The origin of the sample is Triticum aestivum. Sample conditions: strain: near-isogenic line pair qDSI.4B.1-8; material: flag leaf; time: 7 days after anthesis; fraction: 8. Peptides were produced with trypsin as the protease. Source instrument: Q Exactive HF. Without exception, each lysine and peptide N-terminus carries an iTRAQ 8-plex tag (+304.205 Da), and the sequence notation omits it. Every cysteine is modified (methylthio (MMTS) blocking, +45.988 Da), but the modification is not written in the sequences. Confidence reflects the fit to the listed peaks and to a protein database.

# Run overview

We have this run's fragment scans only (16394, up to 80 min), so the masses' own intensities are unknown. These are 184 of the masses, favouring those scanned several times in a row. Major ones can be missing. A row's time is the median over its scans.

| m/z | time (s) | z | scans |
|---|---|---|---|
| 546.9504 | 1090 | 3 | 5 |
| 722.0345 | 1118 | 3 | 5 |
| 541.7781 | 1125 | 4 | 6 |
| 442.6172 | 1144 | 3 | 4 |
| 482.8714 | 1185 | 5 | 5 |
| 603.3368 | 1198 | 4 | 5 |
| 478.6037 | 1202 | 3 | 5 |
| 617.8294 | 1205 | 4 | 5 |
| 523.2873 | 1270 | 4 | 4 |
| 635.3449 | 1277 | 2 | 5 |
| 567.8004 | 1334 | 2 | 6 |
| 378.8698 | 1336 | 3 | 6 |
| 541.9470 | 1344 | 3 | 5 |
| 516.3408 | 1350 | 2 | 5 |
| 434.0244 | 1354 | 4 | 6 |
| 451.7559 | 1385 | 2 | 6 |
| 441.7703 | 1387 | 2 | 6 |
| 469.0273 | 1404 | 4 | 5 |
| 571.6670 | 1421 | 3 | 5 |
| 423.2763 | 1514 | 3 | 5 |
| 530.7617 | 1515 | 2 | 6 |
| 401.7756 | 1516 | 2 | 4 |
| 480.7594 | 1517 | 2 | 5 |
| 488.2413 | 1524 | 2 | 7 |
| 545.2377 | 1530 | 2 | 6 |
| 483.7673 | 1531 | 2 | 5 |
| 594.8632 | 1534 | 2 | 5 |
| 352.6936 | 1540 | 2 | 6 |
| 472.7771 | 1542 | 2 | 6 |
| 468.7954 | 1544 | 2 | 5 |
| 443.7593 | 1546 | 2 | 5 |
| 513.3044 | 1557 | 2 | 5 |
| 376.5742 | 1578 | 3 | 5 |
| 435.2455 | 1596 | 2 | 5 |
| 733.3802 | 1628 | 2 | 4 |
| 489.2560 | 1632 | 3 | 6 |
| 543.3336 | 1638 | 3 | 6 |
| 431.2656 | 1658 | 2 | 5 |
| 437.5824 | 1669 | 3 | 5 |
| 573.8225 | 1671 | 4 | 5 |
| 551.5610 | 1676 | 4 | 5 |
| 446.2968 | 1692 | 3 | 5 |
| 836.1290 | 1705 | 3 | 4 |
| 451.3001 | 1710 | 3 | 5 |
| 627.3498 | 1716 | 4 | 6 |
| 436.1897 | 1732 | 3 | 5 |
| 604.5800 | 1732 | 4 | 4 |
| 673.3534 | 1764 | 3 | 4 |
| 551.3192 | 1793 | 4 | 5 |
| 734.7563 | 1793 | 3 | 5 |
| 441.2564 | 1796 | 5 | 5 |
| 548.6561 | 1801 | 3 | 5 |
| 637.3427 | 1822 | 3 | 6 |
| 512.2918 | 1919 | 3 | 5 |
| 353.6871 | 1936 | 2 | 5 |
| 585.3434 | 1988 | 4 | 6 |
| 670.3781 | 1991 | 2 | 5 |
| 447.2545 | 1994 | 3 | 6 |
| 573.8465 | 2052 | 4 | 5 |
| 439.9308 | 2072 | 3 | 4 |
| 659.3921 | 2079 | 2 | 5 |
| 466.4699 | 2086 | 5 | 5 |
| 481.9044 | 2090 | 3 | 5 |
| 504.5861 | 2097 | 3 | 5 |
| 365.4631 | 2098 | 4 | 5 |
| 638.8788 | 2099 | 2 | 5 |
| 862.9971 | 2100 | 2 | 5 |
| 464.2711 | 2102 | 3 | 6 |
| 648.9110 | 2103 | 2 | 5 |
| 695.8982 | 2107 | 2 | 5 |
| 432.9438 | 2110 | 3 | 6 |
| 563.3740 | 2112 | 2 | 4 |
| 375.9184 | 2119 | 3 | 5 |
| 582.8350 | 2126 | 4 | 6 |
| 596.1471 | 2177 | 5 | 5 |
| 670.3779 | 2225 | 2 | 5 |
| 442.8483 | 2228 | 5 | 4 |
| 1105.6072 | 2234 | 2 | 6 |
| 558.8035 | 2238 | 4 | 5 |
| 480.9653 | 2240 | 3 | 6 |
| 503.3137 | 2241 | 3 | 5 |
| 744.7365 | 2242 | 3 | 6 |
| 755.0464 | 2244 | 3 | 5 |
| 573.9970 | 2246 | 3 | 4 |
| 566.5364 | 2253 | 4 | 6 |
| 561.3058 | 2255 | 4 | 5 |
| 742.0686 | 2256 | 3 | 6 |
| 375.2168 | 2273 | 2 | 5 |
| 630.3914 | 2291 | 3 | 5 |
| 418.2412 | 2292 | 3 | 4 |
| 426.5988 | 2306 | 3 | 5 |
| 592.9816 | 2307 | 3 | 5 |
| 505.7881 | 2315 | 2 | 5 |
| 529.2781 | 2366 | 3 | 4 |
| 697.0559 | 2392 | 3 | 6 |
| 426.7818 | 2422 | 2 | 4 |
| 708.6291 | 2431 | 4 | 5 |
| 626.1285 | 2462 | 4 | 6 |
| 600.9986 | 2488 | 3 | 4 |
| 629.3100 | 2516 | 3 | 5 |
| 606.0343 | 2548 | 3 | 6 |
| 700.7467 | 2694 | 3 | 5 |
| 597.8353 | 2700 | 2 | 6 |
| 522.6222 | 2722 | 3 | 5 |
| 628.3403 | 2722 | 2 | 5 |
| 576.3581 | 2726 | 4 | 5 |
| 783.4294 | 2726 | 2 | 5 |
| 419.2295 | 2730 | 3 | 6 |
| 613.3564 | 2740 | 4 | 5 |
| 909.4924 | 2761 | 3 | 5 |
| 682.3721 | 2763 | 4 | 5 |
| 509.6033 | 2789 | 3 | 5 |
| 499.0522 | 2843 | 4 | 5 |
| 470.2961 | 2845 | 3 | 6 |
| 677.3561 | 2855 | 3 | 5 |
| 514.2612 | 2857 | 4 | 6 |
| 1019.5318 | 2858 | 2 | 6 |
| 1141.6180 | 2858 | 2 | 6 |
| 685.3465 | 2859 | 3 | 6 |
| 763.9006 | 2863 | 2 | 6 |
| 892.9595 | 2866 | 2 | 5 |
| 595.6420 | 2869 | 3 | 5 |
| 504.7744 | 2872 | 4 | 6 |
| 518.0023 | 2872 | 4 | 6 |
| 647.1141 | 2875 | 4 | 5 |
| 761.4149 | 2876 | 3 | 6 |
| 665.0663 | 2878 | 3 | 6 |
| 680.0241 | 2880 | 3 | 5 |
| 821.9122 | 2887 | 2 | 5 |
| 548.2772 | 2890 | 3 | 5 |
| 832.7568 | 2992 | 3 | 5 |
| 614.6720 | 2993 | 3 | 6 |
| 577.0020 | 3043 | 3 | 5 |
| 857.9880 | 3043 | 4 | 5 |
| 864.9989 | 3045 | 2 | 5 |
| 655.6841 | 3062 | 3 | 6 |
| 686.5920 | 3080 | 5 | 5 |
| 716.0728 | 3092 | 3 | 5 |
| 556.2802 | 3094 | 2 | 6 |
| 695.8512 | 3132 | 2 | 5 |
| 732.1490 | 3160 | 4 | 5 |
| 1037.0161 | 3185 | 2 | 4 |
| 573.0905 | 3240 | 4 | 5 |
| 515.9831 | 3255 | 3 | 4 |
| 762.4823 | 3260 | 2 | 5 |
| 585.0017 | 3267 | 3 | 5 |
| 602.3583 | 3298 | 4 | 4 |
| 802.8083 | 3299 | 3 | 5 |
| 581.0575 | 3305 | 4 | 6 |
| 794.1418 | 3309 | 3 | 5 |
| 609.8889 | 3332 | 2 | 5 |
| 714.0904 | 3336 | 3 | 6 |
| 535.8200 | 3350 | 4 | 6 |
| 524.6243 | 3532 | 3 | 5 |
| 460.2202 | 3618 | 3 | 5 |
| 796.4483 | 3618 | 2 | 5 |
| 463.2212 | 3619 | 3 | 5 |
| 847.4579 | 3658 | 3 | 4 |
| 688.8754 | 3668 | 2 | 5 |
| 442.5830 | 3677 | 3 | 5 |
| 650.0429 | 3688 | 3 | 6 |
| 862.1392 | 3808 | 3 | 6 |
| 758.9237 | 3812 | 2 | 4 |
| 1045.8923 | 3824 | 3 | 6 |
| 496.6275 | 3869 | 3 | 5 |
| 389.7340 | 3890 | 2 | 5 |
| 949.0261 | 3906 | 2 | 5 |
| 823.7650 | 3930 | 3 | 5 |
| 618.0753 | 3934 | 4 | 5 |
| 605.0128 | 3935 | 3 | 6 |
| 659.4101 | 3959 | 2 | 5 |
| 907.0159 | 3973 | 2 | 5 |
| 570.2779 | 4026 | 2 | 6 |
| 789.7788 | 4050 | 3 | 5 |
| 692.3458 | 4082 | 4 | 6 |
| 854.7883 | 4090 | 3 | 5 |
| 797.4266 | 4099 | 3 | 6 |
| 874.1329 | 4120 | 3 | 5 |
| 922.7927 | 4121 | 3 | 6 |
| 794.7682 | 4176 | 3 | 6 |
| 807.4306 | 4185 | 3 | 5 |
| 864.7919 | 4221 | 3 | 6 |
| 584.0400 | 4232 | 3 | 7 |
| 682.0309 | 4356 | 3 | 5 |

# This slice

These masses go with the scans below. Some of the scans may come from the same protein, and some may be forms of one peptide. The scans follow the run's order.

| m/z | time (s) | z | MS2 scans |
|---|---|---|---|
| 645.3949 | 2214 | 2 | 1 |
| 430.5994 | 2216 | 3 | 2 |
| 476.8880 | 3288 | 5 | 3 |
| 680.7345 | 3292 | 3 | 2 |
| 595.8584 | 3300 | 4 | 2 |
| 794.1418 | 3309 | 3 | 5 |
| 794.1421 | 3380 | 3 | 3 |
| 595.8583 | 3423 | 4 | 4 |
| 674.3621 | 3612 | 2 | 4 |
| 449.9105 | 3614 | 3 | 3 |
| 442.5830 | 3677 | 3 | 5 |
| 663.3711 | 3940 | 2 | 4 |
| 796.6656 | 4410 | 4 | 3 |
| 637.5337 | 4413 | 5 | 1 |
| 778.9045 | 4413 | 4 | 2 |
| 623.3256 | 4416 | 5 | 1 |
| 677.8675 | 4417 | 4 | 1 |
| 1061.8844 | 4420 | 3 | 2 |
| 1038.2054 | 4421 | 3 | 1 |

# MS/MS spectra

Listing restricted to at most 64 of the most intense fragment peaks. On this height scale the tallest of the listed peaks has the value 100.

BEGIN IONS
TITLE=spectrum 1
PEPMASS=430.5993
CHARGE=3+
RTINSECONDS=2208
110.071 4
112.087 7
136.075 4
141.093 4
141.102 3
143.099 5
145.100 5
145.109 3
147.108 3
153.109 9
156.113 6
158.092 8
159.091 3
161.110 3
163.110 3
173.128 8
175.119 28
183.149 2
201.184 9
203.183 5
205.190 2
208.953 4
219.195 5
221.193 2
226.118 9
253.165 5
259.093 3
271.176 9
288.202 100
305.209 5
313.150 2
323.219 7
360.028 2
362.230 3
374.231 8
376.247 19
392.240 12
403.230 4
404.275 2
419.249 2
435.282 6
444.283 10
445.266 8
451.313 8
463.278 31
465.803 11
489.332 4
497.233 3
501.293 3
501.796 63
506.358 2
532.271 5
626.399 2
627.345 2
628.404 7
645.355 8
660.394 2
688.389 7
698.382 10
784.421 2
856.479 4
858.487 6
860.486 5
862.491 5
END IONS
Fragment annotation: 175.119 is y1 +R, 288.202 is y2 +L, 403.230 is y3 +D, 532.271 is y4 +E, 645.355 is y5 +L, 376.247 is b1 +A, 489.332 is b2 +L, 323.219 is b3^2 +R, 444.283 is b5^2 +LE, 501.796 is b6^2 +D, 158.092 is y1-NH3, 271.176 is y2-NH3, 627.345 is y5-H2O, 784.421 is y6-NH3, 628.404 is b3-NH3, 435.282 is b5-H2O^2, 112.087 is imm R-NH3, 305.209 is cleaved tag
Likeliest peptide: ALRLEDLR, probability 0.99
Source protein: Ribulose bisphosphate carboxylase large chain (rbcL, P11383)

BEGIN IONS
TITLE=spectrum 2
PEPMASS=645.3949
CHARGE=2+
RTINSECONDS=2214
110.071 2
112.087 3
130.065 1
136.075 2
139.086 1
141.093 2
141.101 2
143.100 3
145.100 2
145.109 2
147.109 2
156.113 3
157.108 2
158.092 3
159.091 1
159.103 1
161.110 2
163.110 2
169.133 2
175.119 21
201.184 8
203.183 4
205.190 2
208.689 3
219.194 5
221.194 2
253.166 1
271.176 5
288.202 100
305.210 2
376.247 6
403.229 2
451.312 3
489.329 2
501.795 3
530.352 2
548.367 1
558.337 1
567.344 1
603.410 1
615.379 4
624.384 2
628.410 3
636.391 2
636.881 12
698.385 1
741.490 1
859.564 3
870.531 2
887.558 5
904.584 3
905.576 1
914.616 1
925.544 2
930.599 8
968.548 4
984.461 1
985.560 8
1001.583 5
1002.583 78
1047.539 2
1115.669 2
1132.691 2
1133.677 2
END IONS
Same neutral mass as scan 1, in a different charge state and at about the same time. Shared peaks include scan 1's b1, b2, b6^2, y1, y2 and y3.
Fragment annotation: 175.119 is y1 +R, 288.202 is y2 +L, 403.229 is y3 +D, 376.247 is b1 +A, 489.329 is b2 +L, 887.558 is b5 +RLE, 1002.583 is b6 +D, 501.795 is b6^2, 1115.669 is b7 +L, 558.337 is b7^2, 157.108 is y1-H2O, 158.092 is y1-NH3, 271.176 is y2-NH3, 628.410 is b3-NH3, 741.490 is b4-NH3, 870.531 is b5-NH3, 985.560 is b6-NH3, 859.564 is a5, 636.391 is precursor-H2O^2, 636.881 is precursor-NH3^2, 112.087 is imm R-NH3, 305.210 is cleaved tag
Likeliest peptide: ALRLEDLR, probability 0.95
Source protein: Ribulose bisphosphate carboxylase large chain (rbcL, P11383)

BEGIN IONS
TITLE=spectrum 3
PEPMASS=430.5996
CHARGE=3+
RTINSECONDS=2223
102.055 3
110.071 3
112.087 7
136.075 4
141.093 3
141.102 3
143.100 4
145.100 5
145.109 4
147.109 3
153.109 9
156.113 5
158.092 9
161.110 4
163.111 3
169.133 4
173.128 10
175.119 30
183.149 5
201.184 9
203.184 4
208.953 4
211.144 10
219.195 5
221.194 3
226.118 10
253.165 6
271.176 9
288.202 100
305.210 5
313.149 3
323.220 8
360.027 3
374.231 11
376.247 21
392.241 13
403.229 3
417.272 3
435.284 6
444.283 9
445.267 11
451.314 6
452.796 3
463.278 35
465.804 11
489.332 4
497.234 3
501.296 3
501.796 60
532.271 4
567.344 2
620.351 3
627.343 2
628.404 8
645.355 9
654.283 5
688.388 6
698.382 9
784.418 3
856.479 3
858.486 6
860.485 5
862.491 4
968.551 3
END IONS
Same precursor as scan 1 and at about the same time. Recurring here: that scan's b3^2, b5^2, b6^2, y1, y2, y3, y4 and y5.
Fragment annotation: 175.119 is y1 +R, 288.202 is y2 +L, 403.229 is y3 +D, 532.271 is y4 +E, 645.355 is y5 +L, 376.247 is b1 +A, 489.332 is b2 +L, 323.220 is b3^2 +R, 444.283 is b5^2 +LE, 501.796 is b6^2 +D, 158.092 is y1-NH3, 271.176 is y2-NH3, 627.343 is y5-H2O, 628.404 is b3-NH3, 102.055 is imm E, 112.087 is imm R-NH3, 305.210 is cleaved tag
Likeliest peptide: ALRLEDLR, probability 0.99
Source protein: Ribulose bisphosphate carboxylase large chain (rbcL, P11383)

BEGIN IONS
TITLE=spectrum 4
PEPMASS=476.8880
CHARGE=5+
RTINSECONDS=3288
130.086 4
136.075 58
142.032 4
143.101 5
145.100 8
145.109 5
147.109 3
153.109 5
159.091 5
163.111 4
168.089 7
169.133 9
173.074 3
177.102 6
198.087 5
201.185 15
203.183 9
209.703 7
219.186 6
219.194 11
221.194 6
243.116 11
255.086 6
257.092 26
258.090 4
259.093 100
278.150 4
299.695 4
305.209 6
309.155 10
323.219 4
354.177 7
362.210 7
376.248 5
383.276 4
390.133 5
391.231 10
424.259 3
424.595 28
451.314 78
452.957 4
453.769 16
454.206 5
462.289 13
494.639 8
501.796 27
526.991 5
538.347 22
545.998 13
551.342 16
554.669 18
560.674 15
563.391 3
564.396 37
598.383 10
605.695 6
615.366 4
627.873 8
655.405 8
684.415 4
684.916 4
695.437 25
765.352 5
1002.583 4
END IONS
Against scan 3, the neutral mass is about 1090.63 Da heavier. Recurring here: that scan's b1, b3^2 and b6^2.
Fragment annotation: 451.314 is y1 +K, 538.347 is y2 +S, 376.248 is b1 +A, 323.219 is b3^2 +LR, 1002.583 is b6 +LED, 501.796 is b6^2, 424.595 is b8^3 +LR, 462.289 is b9^3 +I, 494.639 is b10^3 +P, 526.991 is b11^3 +P, 560.674 is b12^3 +T, 627.873 is b8-NH3^2, 684.415 is b9-NH3^2, 383.276 is LRL internal, 136.075 is imm Y, 305.209 is cleaved tag, 684.916 is b9-NH3^2 isotope
Likeliest peptide: ALRLEDLRIPPTYSK, probability 0.99
Source protein: Ribulose bisphosphate carboxylase large chain (rbcL, P11383)

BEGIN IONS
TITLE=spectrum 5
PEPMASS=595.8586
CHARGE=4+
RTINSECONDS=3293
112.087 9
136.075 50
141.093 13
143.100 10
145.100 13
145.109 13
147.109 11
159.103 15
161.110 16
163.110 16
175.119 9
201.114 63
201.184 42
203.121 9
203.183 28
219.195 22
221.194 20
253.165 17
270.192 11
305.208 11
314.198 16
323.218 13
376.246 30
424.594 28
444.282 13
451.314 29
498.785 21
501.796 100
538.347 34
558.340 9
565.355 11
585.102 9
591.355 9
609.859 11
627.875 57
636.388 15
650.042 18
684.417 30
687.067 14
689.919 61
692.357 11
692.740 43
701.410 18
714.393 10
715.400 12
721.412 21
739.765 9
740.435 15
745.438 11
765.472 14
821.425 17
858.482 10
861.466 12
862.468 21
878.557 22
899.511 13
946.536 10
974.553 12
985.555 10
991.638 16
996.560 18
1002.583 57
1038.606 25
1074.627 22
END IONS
Same neutral mass as scan 4, at another charge and at about the same time. The peaks in common include scan 4's b1, b3^2, b6, b6^2, b8^3, y1 and y2.
Fragment annotation: 451.314 is y1 +K, 538.347 is y2 +S, 701.410 is y3 +Y, 899.511 is y5 +PT, 996.560 is y6 +P, 498.785 is y6^2, 689.919 is y9^2 +LRI, 946.536 is y13^2, 376.246 is b1 +A, 323.218 is b3^2 +LR, 444.282 is b5^2 +LE, 1002.583 is b6 +D, 501.796 is b6^2, 558.340 is b7^2 +L, 636.388 is b8^2 +R, 424.594 is b8^3, 985.555 is b6-NH3, 627.875 is b8-NH3^2, 684.417 is b9-NH3^2, 591.355 is precursor-H2O^4, 270.192 is LR internal, 112.087 is imm R-NH3, 136.075 is imm Y
Likeliest peptide: ALRLEDLRIPPTYSK, probability 0.99
Source protein: Ribulose bisphosphate carboxylase large chain (rbcL, P11383)

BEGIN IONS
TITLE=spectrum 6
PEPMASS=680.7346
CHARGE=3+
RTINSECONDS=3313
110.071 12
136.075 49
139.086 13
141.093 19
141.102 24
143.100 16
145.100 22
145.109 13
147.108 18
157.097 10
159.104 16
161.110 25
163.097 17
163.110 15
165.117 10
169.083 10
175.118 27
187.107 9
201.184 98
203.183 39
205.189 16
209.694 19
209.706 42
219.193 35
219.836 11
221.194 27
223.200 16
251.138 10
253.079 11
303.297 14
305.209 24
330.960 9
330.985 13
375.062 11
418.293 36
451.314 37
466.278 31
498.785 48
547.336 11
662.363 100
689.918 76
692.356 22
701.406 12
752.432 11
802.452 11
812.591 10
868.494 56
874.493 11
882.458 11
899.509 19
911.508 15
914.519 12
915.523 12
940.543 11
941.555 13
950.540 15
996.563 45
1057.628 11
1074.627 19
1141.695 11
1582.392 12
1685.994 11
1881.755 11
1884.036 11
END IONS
Compared with scan 5, this peptide measures about 340.22 Da lighter. The peaks in common include that scan's y1, y3, y5, y6, y6^2 and y9^2. Moved by the same mass, divided by the ion's charge: that scan's b6 to 662.363 (b3 here), b8^2 to 466.278 (b5^2 here).
Fragment annotation: 451.314 is y1 +K, 701.406 is y3 +YS, 802.452 is y4 +T, 899.509 is y5 +P, 996.563 is y6 +P, 498.785 is y6^2, 689.918 is y9^2 +LRI, 418.293 is b1 +L, 547.336 is b2 +E, 662.363 is b3 +D, 466.278 is b5^2 +LR, 1141.695 is b7 +IP, 914.519 is b5-NH3, 136.075 is imm Y, 305.209 is cleaved tag, 915.523 is b5-NH3 isotope
Likeliest peptide: LEDLRIPPTYSK, probability 0.99
Source protein: Ribulose bisphosphate carboxylase large chain (rbcL, P11383)

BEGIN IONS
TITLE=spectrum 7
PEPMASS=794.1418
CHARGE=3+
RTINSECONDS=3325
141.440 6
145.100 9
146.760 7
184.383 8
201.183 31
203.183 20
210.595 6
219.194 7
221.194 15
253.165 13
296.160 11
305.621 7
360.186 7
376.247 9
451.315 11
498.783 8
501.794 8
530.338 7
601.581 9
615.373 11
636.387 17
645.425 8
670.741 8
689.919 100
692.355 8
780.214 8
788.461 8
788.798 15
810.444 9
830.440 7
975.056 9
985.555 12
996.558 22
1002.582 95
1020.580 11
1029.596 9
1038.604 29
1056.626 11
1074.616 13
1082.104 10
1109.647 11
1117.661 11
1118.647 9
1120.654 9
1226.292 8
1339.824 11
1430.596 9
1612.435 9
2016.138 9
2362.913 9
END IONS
The same neutral mass as scan 4, at another charge. Shared peaks include that scan's b1, b6, b6^2 and y1.
Fragment annotation: 451.315 is y1 +K, 996.558 is y6, 498.783 is y6^2, 1109.647 is y7 +I, 689.919 is y9^2 +LR, 376.247 is b1 +A, 645.425 is b3 +LR, 1002.582 is b6 +LED, 501.794 is b6^2, 636.387 is b8^2 +LR, 985.555 is b6-NH3, 788.461 is precursor-NH3^3, 296.160 is PPT internal, 788.798 is precursor-NH3^3 isotope
Likeliest peptide: ALRLEDLRIPPTYSK, probability 0.90
Source protein: Ribulose bisphosphate carboxylase large chain (rbcL, P11383)

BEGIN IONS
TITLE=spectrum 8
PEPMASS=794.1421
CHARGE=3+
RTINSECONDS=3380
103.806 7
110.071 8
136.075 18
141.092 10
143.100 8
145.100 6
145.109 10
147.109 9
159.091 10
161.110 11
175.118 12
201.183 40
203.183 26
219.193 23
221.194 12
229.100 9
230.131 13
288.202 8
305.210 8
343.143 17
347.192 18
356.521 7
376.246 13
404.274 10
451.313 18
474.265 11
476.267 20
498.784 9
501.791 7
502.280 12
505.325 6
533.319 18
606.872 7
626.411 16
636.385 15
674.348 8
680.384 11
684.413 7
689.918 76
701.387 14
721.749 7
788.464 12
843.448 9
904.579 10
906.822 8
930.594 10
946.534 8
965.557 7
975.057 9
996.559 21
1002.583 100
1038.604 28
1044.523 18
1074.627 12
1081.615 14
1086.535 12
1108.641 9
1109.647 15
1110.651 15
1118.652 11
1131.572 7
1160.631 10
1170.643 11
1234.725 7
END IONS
Same neutral mass as scan 5, at another charge. Shared peaks include scan 5's b6, b6^2, b8^2, y1, y6, y6^2, y9^2 and y13^2.
Fragment annotation: 451.313 is y1 +K, 996.559 is y6, 498.784 is y6^2, 1109.647 is y7 +I, 689.918 is y9^2 +LR, 946.534 is y13^2, 376.246 is b1 +A, 1002.583 is b6, 501.791 is b6^2, 636.385 is b8^2 +LR, 965.557 is b14^2, 684.413 is b9-NH3^2, 788.464 is precursor-NH3^3, 136.075 is imm Y, 305.210 is cleaved tag, 1110.651 is y7 isotope
Likeliest peptide: ALRLEDLRIPPTYSK, probability 0.90
Source protein: Ribulose bisphosphate carboxylase large chain (rbcL, P11383)

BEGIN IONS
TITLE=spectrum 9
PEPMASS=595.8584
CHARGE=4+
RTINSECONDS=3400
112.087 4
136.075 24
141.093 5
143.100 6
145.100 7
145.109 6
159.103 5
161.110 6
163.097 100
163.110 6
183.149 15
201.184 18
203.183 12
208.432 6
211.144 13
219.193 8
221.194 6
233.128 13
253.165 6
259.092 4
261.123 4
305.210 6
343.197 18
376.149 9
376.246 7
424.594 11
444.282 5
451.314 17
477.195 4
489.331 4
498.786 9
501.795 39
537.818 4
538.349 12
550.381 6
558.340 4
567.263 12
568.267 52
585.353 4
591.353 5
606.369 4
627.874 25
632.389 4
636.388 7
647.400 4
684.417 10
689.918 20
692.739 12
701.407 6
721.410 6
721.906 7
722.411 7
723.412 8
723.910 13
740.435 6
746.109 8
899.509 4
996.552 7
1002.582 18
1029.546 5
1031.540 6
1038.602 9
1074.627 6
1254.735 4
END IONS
Same neutral mass as scan 8, in a different charge state and at about the same time. Shared peaks include that scan's b1, b6, b6^2, b8^2, y1, y6, y6^2 and y9^2.
Fragment annotation: 451.314 is y1 +K, 538.349 is y2 +S, 701.407 is y3 +Y, 899.509 is y5 +PT, 996.552 is y6 +P, 498.786 is y6^2, 689.918 is y9^2 +LRI, 376.246 is b1 +A, 489.331 is b2 +L, 444.282 is b5^2 +RLE, 1002.582 is b6 +D, 501.795 is b6^2, 558.340 is b7^2 +L, 636.388 is b8^2 +R, 424.594 is b8^3, 1254.735 is b8-NH3, 627.874 is b8-NH3^2, 684.417 is b9-NH3^2, 591.353 is precursor-H2O^4, 112.087 is imm R-NH3, 136.075 is imm Y, 305.210 is cleaved tag
Likeliest peptide: ALRLEDLRIPPTYSK, probability 0.99
Source protein: Ribulose bisphosphate carboxylase large chain (rbcL, P11383)

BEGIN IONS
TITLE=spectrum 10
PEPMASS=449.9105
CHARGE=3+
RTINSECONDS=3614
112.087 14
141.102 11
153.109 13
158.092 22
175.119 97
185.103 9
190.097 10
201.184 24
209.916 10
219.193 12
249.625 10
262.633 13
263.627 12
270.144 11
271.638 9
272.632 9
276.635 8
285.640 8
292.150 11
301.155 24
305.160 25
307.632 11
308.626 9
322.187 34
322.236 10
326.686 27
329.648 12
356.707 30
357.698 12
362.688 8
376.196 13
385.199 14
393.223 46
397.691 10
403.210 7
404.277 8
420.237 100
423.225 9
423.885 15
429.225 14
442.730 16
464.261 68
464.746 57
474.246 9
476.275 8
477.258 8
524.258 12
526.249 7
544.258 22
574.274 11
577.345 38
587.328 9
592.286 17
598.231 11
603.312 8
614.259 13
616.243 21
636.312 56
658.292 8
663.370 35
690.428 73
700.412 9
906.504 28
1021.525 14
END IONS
Fragment annotation: 175.119 is y1 +R, 322.187 is y2 +F, 393.223 is y3 +A, 464.261 is y4 +A, 577.345 is y5 +L, 690.428 is y6 +I, 464.746 is y8^2 +TD(na), 420.237 is b1 +D, 658.292 is b3 +TD(na), 158.092 is y1-NH3, 305.160 is y2-NH3, 376.196 is y3-NH3, 112.087 is imm R-NH3
Likeliest peptide: DTDILAAFR and a sodium ion in place of a proton (+21.982 Da), position not fixed by the fragments, probability 0.90
Source protein: Ribulose bisphosphate carboxylase large chain (rbcL, P11383)

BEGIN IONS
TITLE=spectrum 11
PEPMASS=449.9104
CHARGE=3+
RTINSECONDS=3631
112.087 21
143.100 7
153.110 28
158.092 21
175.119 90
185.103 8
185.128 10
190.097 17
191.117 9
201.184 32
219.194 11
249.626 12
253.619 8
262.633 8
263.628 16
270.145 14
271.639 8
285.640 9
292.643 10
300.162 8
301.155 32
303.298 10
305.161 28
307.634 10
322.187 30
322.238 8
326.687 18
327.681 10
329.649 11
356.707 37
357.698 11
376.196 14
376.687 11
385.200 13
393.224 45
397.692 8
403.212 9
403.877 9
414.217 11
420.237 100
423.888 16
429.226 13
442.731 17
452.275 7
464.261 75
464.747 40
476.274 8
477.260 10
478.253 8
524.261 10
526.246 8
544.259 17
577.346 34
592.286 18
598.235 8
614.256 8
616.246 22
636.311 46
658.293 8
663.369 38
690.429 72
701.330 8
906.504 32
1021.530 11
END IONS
The same precursor as scan 10 and at about the same time. The peaks in common include that scan's b3, y1, y2, y3, y4, y5, y6 and y8^2.
Fragment annotation: 175.119 is y1 +R, 322.187 is y2 +F, 393.224 is y3 +A, 464.261 is y4 +A, 577.346 is y5 +L, 690.429 is y6 +I, 464.747 is y8^2 +TD(na), 420.237 is b1 +D, 658.293 is b3 +TD(na), 158.092 is y1-NH3, 305.161 is y2-NH3, 376.196 is y3-NH3, 185.128 is LA internal, 112.087 is imm R-NH3
Likeliest peptide: DTDILAAFR with a sodium ion in place of a proton (+21.982 Da); the site is not settled, probability 0.90
Source protein: Ribulose bisphosphate carboxylase large chain (rbcL, P11383)

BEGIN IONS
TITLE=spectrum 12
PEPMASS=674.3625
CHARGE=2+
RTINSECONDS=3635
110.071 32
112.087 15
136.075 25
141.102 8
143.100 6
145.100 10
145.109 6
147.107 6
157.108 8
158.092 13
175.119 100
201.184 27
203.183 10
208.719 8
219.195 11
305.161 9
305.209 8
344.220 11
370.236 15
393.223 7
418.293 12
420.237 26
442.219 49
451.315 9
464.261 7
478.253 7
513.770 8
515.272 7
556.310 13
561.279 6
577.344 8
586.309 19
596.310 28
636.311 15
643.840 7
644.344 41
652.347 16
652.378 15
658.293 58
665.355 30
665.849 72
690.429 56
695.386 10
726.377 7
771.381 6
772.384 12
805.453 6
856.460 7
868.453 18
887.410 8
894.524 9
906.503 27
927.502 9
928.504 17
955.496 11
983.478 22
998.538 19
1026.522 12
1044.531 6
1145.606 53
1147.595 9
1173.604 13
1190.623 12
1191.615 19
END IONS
Same neutral mass as scan 10, at another charge and at about the same time. A modification may sit on another residue here, which would move the fragments between the two sites. The peaks in common include that scan's b3, y1, y3, y4, y5 and y6.
Fragment annotation: 175.119 is y1 +R, 393.223 is y3 +AF, 464.261 is y4 +A, 577.344 is y5 +L, 690.429 is y6 +I, 805.453 is y7 +D, 906.503 is y8 +T, 442.219 is b1 +D(na), 658.293 is b3 +TD, 771.381 is b4 +I, 955.496 is b6 +LA, 1173.604 is b8 +AF, 157.108 is y1-H2O, 158.092 is y1-NH3, 305.161 is y2-NH3, 515.272 is a2, 927.502 is a6, 1145.606 is a8, 665.355 is precursor-H2O^2, 665.849 is precursor-NH3^2, 112.087 is imm R-NH3, 305.209 is cleaved tag
Likeliest peptide: DTDILAAFR plus a sodium ion in place of a proton (+21.982 Da), site not determined, probability 0.90
Source protein: Ribulose bisphosphate carboxylase large chain (rbcL, P11383)

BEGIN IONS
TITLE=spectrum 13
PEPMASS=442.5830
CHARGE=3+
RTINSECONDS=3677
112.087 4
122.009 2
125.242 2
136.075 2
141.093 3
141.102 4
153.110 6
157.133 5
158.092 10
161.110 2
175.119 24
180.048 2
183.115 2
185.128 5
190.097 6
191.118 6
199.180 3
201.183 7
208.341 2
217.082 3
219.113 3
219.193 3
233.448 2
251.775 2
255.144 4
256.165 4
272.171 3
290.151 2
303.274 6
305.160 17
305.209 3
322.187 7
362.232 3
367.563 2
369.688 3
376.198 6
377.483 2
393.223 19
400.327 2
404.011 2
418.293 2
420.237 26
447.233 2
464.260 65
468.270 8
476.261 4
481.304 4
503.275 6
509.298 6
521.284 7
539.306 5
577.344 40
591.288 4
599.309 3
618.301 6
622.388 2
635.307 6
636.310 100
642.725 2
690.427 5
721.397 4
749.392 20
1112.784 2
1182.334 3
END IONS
Compared with scan 11, this peptide measures about 21.98 Da lighter. The peaks in common include that scan's b1, y1, y2, y3, y4, y5 and y6. Shifted by that mass: that scan's b3 to 636.310.
Fragment annotation: 175.119 is y1 +R, 322.187 is y2 +F, 393.223 is y3 +A, 464.260 is y4 +A, 577.344 is y5 +L, 690.427 is y6 +I, 420.237 is b1 +D, 521.284 is b2 +T, 636.310 is b3 +D, 749.392 is b4 +I, 158.092 is y1-NH3, 305.160 is y2-NH3, 376.198 is y3-NH3, 447.233 is y4-NH3, 503.275 is b2-H2O, 618.301 is b3-H2O, 721.397 is a4, 157.133 is LA-CO internal, 185.128 is LA internal, 191.118 is AF-CO internal, 217.082 is TD internal, 219.113 is AF internal, 256.165 is LAA internal, 290.151 is AAF internal, 112.087 is imm R-NH3, 305.209 is cleaved tag
Likeliest peptide: DTDILAAFR, probability 0.98
Source protein: Ribulose bisphosphate carboxylase large chain (rbcL, P11383)

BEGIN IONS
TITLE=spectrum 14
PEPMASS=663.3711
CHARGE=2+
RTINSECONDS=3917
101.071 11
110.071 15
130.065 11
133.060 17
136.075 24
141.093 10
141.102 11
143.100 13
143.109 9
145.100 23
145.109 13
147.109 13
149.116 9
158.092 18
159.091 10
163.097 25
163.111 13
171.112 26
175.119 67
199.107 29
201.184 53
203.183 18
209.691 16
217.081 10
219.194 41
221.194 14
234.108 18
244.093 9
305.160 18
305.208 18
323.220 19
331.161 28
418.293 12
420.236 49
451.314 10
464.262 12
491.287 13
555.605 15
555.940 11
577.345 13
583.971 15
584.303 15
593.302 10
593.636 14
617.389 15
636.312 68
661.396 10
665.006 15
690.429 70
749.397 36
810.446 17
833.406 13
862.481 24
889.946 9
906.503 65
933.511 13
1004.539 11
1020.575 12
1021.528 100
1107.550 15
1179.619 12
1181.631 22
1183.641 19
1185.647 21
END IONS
Same neutral mass as scan 13, in a different charge state, but 4 min later. Recurring here: that scan's b1, b3, b4, y1, y4, y5 and y6.
Fragment annotation: 175.119 is y1 +R, 464.262 is y4 +AAF, 577.345 is y5 +L, 690.429 is y6 +I, 906.503 is y8 +TD, 420.236 is b1 +D, 636.312 is b3 +TD, 749.397 is b4 +I, 862.481 is b5 +L, 933.511 is b6 +A, 158.092 is y1-NH3, 305.160 is y2-NH3
Likeliest peptide: DTDILAAFR, probability 0.98
Source protein: Ribulose bisphosphate carboxylase large chain (rbcL, P11383)

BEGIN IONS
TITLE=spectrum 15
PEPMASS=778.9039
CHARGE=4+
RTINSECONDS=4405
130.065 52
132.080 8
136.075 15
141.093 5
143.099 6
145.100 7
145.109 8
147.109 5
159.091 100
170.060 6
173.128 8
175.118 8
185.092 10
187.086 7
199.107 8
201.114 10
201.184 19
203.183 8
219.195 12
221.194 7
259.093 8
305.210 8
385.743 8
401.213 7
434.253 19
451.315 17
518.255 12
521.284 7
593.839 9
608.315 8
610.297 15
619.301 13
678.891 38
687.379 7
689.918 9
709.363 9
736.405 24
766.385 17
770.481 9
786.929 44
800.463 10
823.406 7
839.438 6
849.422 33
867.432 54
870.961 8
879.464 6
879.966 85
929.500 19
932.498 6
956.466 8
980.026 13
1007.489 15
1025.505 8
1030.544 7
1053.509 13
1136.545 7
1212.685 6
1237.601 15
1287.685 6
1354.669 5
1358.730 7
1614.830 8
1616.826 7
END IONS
Fragment annotation: 451.315 is y1 +K, 770.481 is y3 +RY, 385.743 is y3^2, 593.839 is y7^2, 678.891 is y9^2 +GL, 736.405 is y10^2 +D, 786.929 is y11^2 +T, 879.966 is y12^2 +W, 929.500 is y13^2 +V, 980.026 is y14^2 +T, 1030.544 is y15^2 +T, 434.253 is b1 +E, 521.284 is b2 +S, 608.315 is b3 +S, 709.363 is b4 +T, 766.385 is b5 +G, 867.432 is b6 +T, 1053.509 is b7 +W, 1354.669 is b10 +TTV, 870.961 is y12-H2O^2, 849.422 is b6-H2O, 1136.545 is b8-H2O, 1237.601 is b9-H2O, 839.438 is a6, 136.075 is imm Y, 159.091 is imm W, 305.210 is cleaved tag
Likeliest peptide: ESSTGTWTTVWTDGLTSLDRYK, probability 0.99
Source protein: Ribulose bisphosphate carboxylase large chain (rbcL, P11383)

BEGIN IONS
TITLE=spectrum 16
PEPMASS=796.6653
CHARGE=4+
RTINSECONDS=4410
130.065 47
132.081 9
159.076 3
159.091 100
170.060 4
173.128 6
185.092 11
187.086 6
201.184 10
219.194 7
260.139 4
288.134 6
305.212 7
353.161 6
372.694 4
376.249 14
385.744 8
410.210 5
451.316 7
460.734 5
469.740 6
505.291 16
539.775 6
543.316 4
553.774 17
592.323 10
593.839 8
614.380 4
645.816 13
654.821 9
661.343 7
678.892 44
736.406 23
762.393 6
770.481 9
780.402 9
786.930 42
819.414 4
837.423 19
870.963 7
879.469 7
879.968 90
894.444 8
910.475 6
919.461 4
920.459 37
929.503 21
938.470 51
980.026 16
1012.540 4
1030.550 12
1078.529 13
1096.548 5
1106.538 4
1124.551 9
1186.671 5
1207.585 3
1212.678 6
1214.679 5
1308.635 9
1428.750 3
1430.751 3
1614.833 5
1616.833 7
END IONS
Relative to scan 15, the neutral mass is about 71.05 Da heavier. Recurring here: scan 15's y7^2, y9^2, y10^2, y11^2, y12^2, y13^2, y14^2 and y15^2. Moved by the same mass: that scan's b1 to 505.291 (b2 here), b2 to 592.323 (b3 here), b4 to 780.402 (b5 here), b5 to 837.423 (b6 here), b6 to 938.470 (b7 here).
Fragment annotation: 451.316 is y1 +K, 614.380 is y2 +Y, 770.481 is y3 +R, 385.744 is y3^2, 543.316 is y6^2 +SLD, 1186.671 is y7 +T, 593.839 is y7^2, 678.892 is y9^2 +GL, 736.406 is y10^2 +D, 786.930 is y11^2 +T, 879.968 is y12^2 +W, 929.503 is y13^2 +V, 980.026 is y14^2 +T, 1030.550 is y15^2 +T, 376.249 is b1 +A, 505.291 is b2 +E, 592.323 is b3 +S, 780.402 is b5 +ST, 837.423 is b6 +G, 938.470 is b7 +T, 1124.551 is b8 +W, 870.963 is y12-H2O^2, 661.343 is b4-H2O, 762.393 is b5-H2O, 819.414 is b6-H2O, 920.459 is b7-H2O, 1106.538 is b8-H2O, 1207.585 is b9-H2O, 1308.635 is b10-H2O, 910.475 is a7, 1096.548 is a8, 159.076 is TG internal, 260.139 is TW-CO internal, 288.134 is TW internal, 159.091 is imm W, 305.212 is cleaved tag
Likeliest peptide: AESSTGTWTTVWTDGLTSLDRYK, probability 0.99
Source protein: Ribulose bisphosphate carboxylase large chain (rbcL, P11383)

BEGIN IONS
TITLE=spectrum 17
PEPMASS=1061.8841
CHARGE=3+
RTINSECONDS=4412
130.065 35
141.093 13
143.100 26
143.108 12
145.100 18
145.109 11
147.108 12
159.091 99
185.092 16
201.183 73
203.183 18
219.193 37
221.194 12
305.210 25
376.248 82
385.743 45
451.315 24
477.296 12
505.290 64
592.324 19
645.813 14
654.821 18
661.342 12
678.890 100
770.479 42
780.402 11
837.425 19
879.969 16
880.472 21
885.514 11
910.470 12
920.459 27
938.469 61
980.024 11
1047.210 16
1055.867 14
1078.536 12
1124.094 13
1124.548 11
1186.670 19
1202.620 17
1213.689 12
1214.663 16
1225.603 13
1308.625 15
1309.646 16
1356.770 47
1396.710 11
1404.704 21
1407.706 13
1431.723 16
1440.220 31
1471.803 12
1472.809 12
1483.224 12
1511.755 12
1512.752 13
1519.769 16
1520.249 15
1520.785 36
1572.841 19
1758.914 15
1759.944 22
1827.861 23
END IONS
Same neutral mass as scan 16, at another charge and at about the same time. Shared peaks include that scan's b8, y1, y3, y3^2, y7, y9^2, y12^2 and y14^2.
Fragment annotation: 451.315 is y1 +K, 770.479 is y3 +RY, 385.743 is y3^2, 885.514 is y4 +D, 1186.670 is y7 +TSL, 1356.770 is y9 +GL, 678.890 is y9^2, 1471.803 is y10 +D, 1572.841 is y11 +T, 1758.914 is y12 +W, 879.969 is y12^2, 980.024 is y14^2 +TV, 1202.620 is y18^2, 1404.704 is y22^2, 376.248 is b1 +A, 505.290 is b2 +E, 592.324 is b3 +S, 780.402 is b5 +ST, 837.425 is b6 +G, 938.469 is b7 +T, 1124.548 is b8 +W, 1225.603 is b9 +T, 1827.861 is b14, 661.342 is b4-H2O, 920.459 is b7-H2O, 1308.625 is b10-H2O, 1407.706 is b11-H2O, 477.296 is a2, 910.470 is a7, 1055.867 is precursor-H2O^3, 159.091 is imm W, 305.210 is cleaved tag, 880.472 is y12^2 isotope, 1472.809 is y10 isotope
Likeliest peptide: AESSTGTWTTVWTDGLTSLDRYK, probability 0.99
Source protein: Ribulose bisphosphate carboxylase large chain (rbcL, P11383)

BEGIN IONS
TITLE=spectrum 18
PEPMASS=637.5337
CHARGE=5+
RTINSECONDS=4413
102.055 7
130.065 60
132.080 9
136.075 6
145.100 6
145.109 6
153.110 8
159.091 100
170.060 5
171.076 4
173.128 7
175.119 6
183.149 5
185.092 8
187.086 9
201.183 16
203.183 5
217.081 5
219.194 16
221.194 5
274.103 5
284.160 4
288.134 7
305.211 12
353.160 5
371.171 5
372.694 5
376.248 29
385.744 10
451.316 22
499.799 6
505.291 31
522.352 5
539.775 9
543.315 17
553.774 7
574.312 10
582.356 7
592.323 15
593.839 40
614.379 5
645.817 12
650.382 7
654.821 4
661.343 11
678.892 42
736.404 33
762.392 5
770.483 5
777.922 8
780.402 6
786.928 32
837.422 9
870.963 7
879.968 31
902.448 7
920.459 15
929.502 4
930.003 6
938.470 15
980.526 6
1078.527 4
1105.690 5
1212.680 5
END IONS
Same neutral mass as scan 16, in a different charge state and at about the same time. Shared peaks include that scan's y3^2, y6^2, y7^2, y9^2, y10^2, y11^2, y12^2 and y13^2.
Fragment annotation: 451.316 is y1 +K, 614.379 is y2 +Y, 770.483 is y3 +R, 385.744 is y3^2, 499.799 is y5^2 +LD, 543.315 is y6^2 +S, 593.839 is y7^2 +T, 650.382 is y8^2 +L, 678.892 is y9^2 +G, 736.404 is y10^2 +D, 786.928 is y11^2 +T, 879.968 is y12^2 +W, 929.502 is y13^2 +V, 376.248 is b1 +A, 505.291 is b2 +E, 592.323 is b3 +S, 780.402 is b5 +ST, 837.422 is b6 +G, 938.470 is b7 +T, 777.922 is y11-H2O^2, 870.963 is y12-H2O^2, 574.312 is b3-H2O, 661.343 is b4-H2O, 762.392 is b5-H2O, 920.459 is b7-H2O, 217.081 is ES internal, 274.103 is TDG internal, 288.134 is TW internal, 102.055 is imm E, 136.075 is imm Y, 159.091 is imm W, 305.211 is cleaved tag, 930.003 is y13^2 isotope
Likeliest peptide: AESSTGTWTTVWTDGLTSLDRYK, probability 0.99
Source protein: Ribulose bisphosphate carboxylase large chain (rbcL, P11383)

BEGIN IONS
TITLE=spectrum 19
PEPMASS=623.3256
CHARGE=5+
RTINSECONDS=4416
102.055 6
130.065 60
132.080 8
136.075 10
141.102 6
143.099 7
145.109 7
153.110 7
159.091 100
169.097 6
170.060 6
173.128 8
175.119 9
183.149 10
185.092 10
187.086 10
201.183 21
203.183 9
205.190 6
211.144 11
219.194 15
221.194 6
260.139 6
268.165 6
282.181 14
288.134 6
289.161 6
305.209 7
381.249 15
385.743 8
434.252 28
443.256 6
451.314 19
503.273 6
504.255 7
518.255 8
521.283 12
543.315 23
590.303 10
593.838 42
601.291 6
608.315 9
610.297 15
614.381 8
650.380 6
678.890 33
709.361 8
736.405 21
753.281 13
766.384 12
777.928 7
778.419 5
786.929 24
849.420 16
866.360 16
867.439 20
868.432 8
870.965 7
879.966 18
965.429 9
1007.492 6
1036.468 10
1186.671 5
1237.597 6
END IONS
The same neutral mass as scan 15, at another charge and at about the same time. Shared peaks include scan 15's b6, y1, y3^2, y7^2, y9^2, y10^2, y11^2 and y12^2.
Fragment annotation: 451.314 is y1 +K, 614.381 is y2 +Y, 385.743 is y3^2 +R, 443.256 is y4^2 +D, 543.315 is y6^2 +SL, 1186.671 is y7 +T, 593.838 is y7^2, 650.380 is y8^2 +L, 678.890 is y9^2 +G, 736.405 is y10^2 +D, 786.929 is y11^2 +T, 879.966 is y12^2 +W, 434.252 is b1 +E, 521.283 is b2 +S, 608.315 is b3 +S, 709.361 is b4 +T, 766.384 is b5 +G, 867.439 is b6 +T, 777.928 is y11-H2O^2, 778.419 is y11-NH3^2, 870.965 is y12-H2O^2, 503.273 is b2-H2O, 590.303 is b3-H2O, 849.420 is b6-H2O, 1237.597 is b9-H2O, 260.139 is TW-CO internal, 288.134 is TW internal, 102.055 is imm E, 136.075 is imm Y, 159.091 is imm W, 305.209 is cleaved tag
Likeliest peptide: ESSTGTWTTVWTDGLTSLDRYK, probability 0.99
Source protein: Ribulose bisphosphate carboxylase large chain (rbcL, P11383)

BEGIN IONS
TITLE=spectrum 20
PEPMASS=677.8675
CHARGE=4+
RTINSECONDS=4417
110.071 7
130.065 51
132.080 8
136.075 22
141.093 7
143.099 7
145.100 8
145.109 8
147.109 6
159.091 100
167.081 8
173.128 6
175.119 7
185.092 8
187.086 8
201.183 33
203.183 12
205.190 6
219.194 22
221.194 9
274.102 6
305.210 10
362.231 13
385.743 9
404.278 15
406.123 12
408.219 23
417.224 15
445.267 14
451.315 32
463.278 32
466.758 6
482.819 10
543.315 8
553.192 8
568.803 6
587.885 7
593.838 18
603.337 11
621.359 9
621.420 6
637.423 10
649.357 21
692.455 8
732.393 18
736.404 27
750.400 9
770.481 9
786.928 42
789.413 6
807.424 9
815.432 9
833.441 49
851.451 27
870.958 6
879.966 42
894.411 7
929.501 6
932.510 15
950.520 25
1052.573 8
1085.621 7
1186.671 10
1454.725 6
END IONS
Relative to scan 15, the neutral mass is about 404.15 Da lighter. The peaks in common include that scan's y1, y3, y3^2, y7^2, y10^2, y11^2, y12^2 and y13^2. Shifted by that mass: that scan's b5 to 362.231 (b1 here), b6 to 463.278 (b2 here), b7 to 649.357 (b3 here), b10 to 950.520 (b6 here).
Fragment annotation: 451.315 is y1 +K, 770.481 is y3 +RY, 385.743 is y3^2, 1085.621 is y6 +SLD, 543.315 is y6^2, 1186.671 is y7 +T, 593.838 is y7^2, 736.404 is y10^2 +DGL, 786.928 is y11^2 +T, 879.966 is y12^2 +W, 929.501 is y13^2 +V, 362.231 is b1 +G, 463.278 is b2 +T, 649.357 is b3 +W, 750.400 is b4 +T, 851.451 is b5 +T, 950.520 is b6 +V, 870.958 is y12-H2O^2, 445.267 is b2-H2O, 732.393 is b4-H2O, 833.441 is b5-H2O, 932.510 is b6-H2O, 621.359 is a3, 274.102 is TDG internal, 136.075 is imm Y, 159.091 is imm W, 305.210 is cleaved tag
Likeliest peptide: GTWTTVWTDGLTSLDRYK, probability 0.99
Source protein: Ribulose bisphosphate carboxylase large chain (rbcL, P11383)

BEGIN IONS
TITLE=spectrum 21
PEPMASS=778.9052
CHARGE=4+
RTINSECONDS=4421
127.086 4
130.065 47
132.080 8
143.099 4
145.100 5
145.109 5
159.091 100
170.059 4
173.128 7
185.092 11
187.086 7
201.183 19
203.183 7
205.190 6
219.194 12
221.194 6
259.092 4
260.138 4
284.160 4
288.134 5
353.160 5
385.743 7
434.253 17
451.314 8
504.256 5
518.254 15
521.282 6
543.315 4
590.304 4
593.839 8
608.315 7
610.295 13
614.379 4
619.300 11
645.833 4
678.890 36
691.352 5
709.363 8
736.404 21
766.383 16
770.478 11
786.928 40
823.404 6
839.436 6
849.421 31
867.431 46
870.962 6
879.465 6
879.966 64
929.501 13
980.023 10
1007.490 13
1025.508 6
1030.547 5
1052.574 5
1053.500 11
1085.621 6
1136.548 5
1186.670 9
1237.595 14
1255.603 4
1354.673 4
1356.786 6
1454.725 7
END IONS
Same neutral mass as scan 19, at another charge and at about the same time. Recurring here: scan 19's y3^2, y6^2, y7, y7^2, y9^2, y10^2, y11^2 and y12^2.
Fragment annotation: 451.314 is y1 +K, 614.379 is y2 +Y, 770.478 is y3 +R, 385.743 is y3^2, 1085.621 is y6 +SLD, 543.315 is y6^2, 1186.670 is y7 +T, 593.839 is y7^2, 678.890 is y9^2 +GL, 736.404 is y10^2 +D, 786.928 is y11^2 +T, 879.966 is y12^2 +W, 929.501 is y13^2 +V, 980.023 is y14^2 +T, 1030.547 is y15^2 +T, 434.253 is b1 +E, 521.282 is b2 +S, 608.315 is b3 +S, 709.363 is b4 +T, 766.383 is b5 +G, 867.431 is b6 +T, 1255.603 is b9 +WTT, 1354.673 is b10 +V, 870.962 is y12-H2O^2, 590.304 is b3-H2O, 691.352 is b4-H2O, 849.421 is b6-H2O, 1136.548 is b8-H2O, 1237.595 is b9-H2O, 839.436 is a6, 260.138 is TW-CO internal, 288.134 is TW internal, 159.091 is imm W
Likeliest peptide: ESSTGTWTTVWTDGLTSLDRYK, probability 0.99
Source protein: Ribulose bisphosphate carboxylase large chain (rbcL, P11383)

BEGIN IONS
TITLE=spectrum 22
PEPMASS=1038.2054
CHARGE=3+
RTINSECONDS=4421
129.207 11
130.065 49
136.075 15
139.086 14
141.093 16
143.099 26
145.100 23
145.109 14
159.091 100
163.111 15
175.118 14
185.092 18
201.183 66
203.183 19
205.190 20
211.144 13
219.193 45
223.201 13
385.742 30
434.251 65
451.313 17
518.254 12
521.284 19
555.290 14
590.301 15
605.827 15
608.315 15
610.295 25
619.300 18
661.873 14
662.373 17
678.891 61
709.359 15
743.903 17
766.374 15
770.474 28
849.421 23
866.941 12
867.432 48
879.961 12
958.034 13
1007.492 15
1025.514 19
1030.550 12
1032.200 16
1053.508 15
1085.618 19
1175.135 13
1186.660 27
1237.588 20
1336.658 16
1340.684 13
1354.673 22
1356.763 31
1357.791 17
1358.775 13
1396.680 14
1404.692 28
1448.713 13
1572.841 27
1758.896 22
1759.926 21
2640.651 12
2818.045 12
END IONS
The same neutral mass as scan 21, at another charge and at about the same time. Shared peaks include scan 21's y1, y3, y3^2, y6, y7, y9^2, y12^2 and y15^2.
Fragment annotation: 451.313 is y1 +K, 770.474 is y3 +RY, 385.742 is y3^2, 1085.618 is y6 +SLD, 1186.660 is y7 +T, 1356.763 is y9 +GL, 678.891 is y9^2, 1572.841 is y11 +TD, 1758.896 is y12 +W, 879.961 is y12^2, 1030.550 is y15^2 +TTV, 434.251 is b1 +E, 521.284 is b2 +S, 608.315 is b3 +S, 709.359 is b4 +T, 766.374 is b5 +G, 867.432 is b6 +T, 1053.508 is b7 +W, 1354.673 is b10 +TTV, 590.301 is b3-H2O, 849.421 is b6-H2O, 1237.588 is b9-H2O, 1336.658 is b10-H2O, 1025.514 is a7, 1032.200 is precursor-H2O^3, 136.075 is imm Y, 159.091 is imm W
Likeliest peptide: ESSTGTWTTVWTDGLTSLDRYK, probability 0.99
Source protein: Ribulose bisphosphate carboxylase large chain (rbcL, P11383)

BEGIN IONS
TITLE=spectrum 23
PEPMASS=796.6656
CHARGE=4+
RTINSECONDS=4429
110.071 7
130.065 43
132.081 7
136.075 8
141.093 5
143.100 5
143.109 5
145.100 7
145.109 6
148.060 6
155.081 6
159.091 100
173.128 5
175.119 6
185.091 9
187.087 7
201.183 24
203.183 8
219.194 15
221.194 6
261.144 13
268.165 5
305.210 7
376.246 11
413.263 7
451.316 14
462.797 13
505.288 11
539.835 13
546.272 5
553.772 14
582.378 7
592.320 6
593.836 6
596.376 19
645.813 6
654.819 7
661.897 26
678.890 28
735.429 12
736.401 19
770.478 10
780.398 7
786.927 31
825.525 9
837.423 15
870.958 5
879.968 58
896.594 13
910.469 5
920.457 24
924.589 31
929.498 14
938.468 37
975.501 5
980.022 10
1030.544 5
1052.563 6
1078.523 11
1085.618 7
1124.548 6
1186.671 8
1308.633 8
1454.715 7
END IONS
Same neutral mass as scan 18, in a different charge state and at about the same time. The peaks in common include that scan's y1, y3, y7^2, y9^2, y10^2, y11^2, y12^2 and y13^2.
Fragment annotation: 451.316 is y1 +K, 770.478 is y3 +RY, 1085.618 is y6 +SLD, 1186.671 is y7 +T, 593.836 is y7^2, 678.890 is y9^2 +GL, 736.401 is y10^2 +D, 786.927 is y11^2 +T, 879.968 is y12^2 +W, 929.498 is y13^2 +V, 980.022 is y14^2 +T, 1030.544 is y15^2 +T, 376.246 is b1 +A, 505.288 is b2 +E, 592.320 is b3 +S, 780.398 is b5 +ST, 837.423 is b6 +G, 938.468 is b7 +T, 1124.548 is b8 +W, 870.958 is y12-H2O^2, 920.457 is b7-H2O, 1308.633 is b10-H2O, 910.469 is a7, 136.075 is imm Y, 159.091 is imm W, 305.210 is cleaved tag
Likeliest peptide: AESSTGTWTTVWTDGLTSLDRYK, probability 0.99
Source protein: Ribulose bisphosphate carboxylase large chain (rbcL, P11383)

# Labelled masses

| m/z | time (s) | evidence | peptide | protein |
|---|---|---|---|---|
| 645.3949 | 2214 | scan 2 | ALRLEDLR | rbcL |
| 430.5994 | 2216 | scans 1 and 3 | ALRLEDLR | rbcL |
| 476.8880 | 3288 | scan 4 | ALRLEDLRIPPTYSK | rbcL |
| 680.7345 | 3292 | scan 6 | LEDLRIPPTYSK | rbcL |
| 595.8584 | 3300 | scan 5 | ALRLEDLRIPPTYSK | rbcL |
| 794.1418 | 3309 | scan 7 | ALRLEDLRIPPTYSK | rbcL |
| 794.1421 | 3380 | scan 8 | ALRLEDLRIPPTYSK | rbcL |
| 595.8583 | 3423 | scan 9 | ALRLEDLRIPPTYSK | rbcL |
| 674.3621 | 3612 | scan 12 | DTDILAAFR with a sodium ion in place of a proton (+21.982 Da); the site is not settled | rbcL |
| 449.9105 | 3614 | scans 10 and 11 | DTDILAAFR with a sodium ion in place of a proton (+21.982 Da); the site is not settled | rbcL |
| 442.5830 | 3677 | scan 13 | DTDILAAFR | rbcL |
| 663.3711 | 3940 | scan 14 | DTDILAAFR | rbcL |
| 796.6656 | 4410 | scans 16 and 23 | AESSTGTWTTVWTDGLTSLDRYK | rbcL |
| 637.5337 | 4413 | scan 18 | AESSTGTWTTVWTDGLTSLDRYK | rbcL |
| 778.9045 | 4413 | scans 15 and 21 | ESSTGTWTTVWTDGLTSLDRYK | rbcL |
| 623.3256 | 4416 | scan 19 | ESSTGTWTTVWTDGLTSLDRYK | rbcL |
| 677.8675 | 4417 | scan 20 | GTWTTVWTDGLTSLDRYK | rbcL |
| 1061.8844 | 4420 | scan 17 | AESSTGTWTTVWTDGLTSLDRYK | rbcL |
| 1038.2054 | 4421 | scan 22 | ESSTGTWTTVWTDGLTSLDRYK | rbcL |

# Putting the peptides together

- Scans 1, 2, 3, 4, 5, 6, 7, 8, 9, 10, 11, 12, 13, 14, 15, 16, 17, 18, 19, 20, 21, 22 and 23: 7 peptides of Ribulose bisphosphate carboxylase large chain (rbcL, P11383). These scans cover residues 33-41, 59-81 and 132-146 of its 477 residues.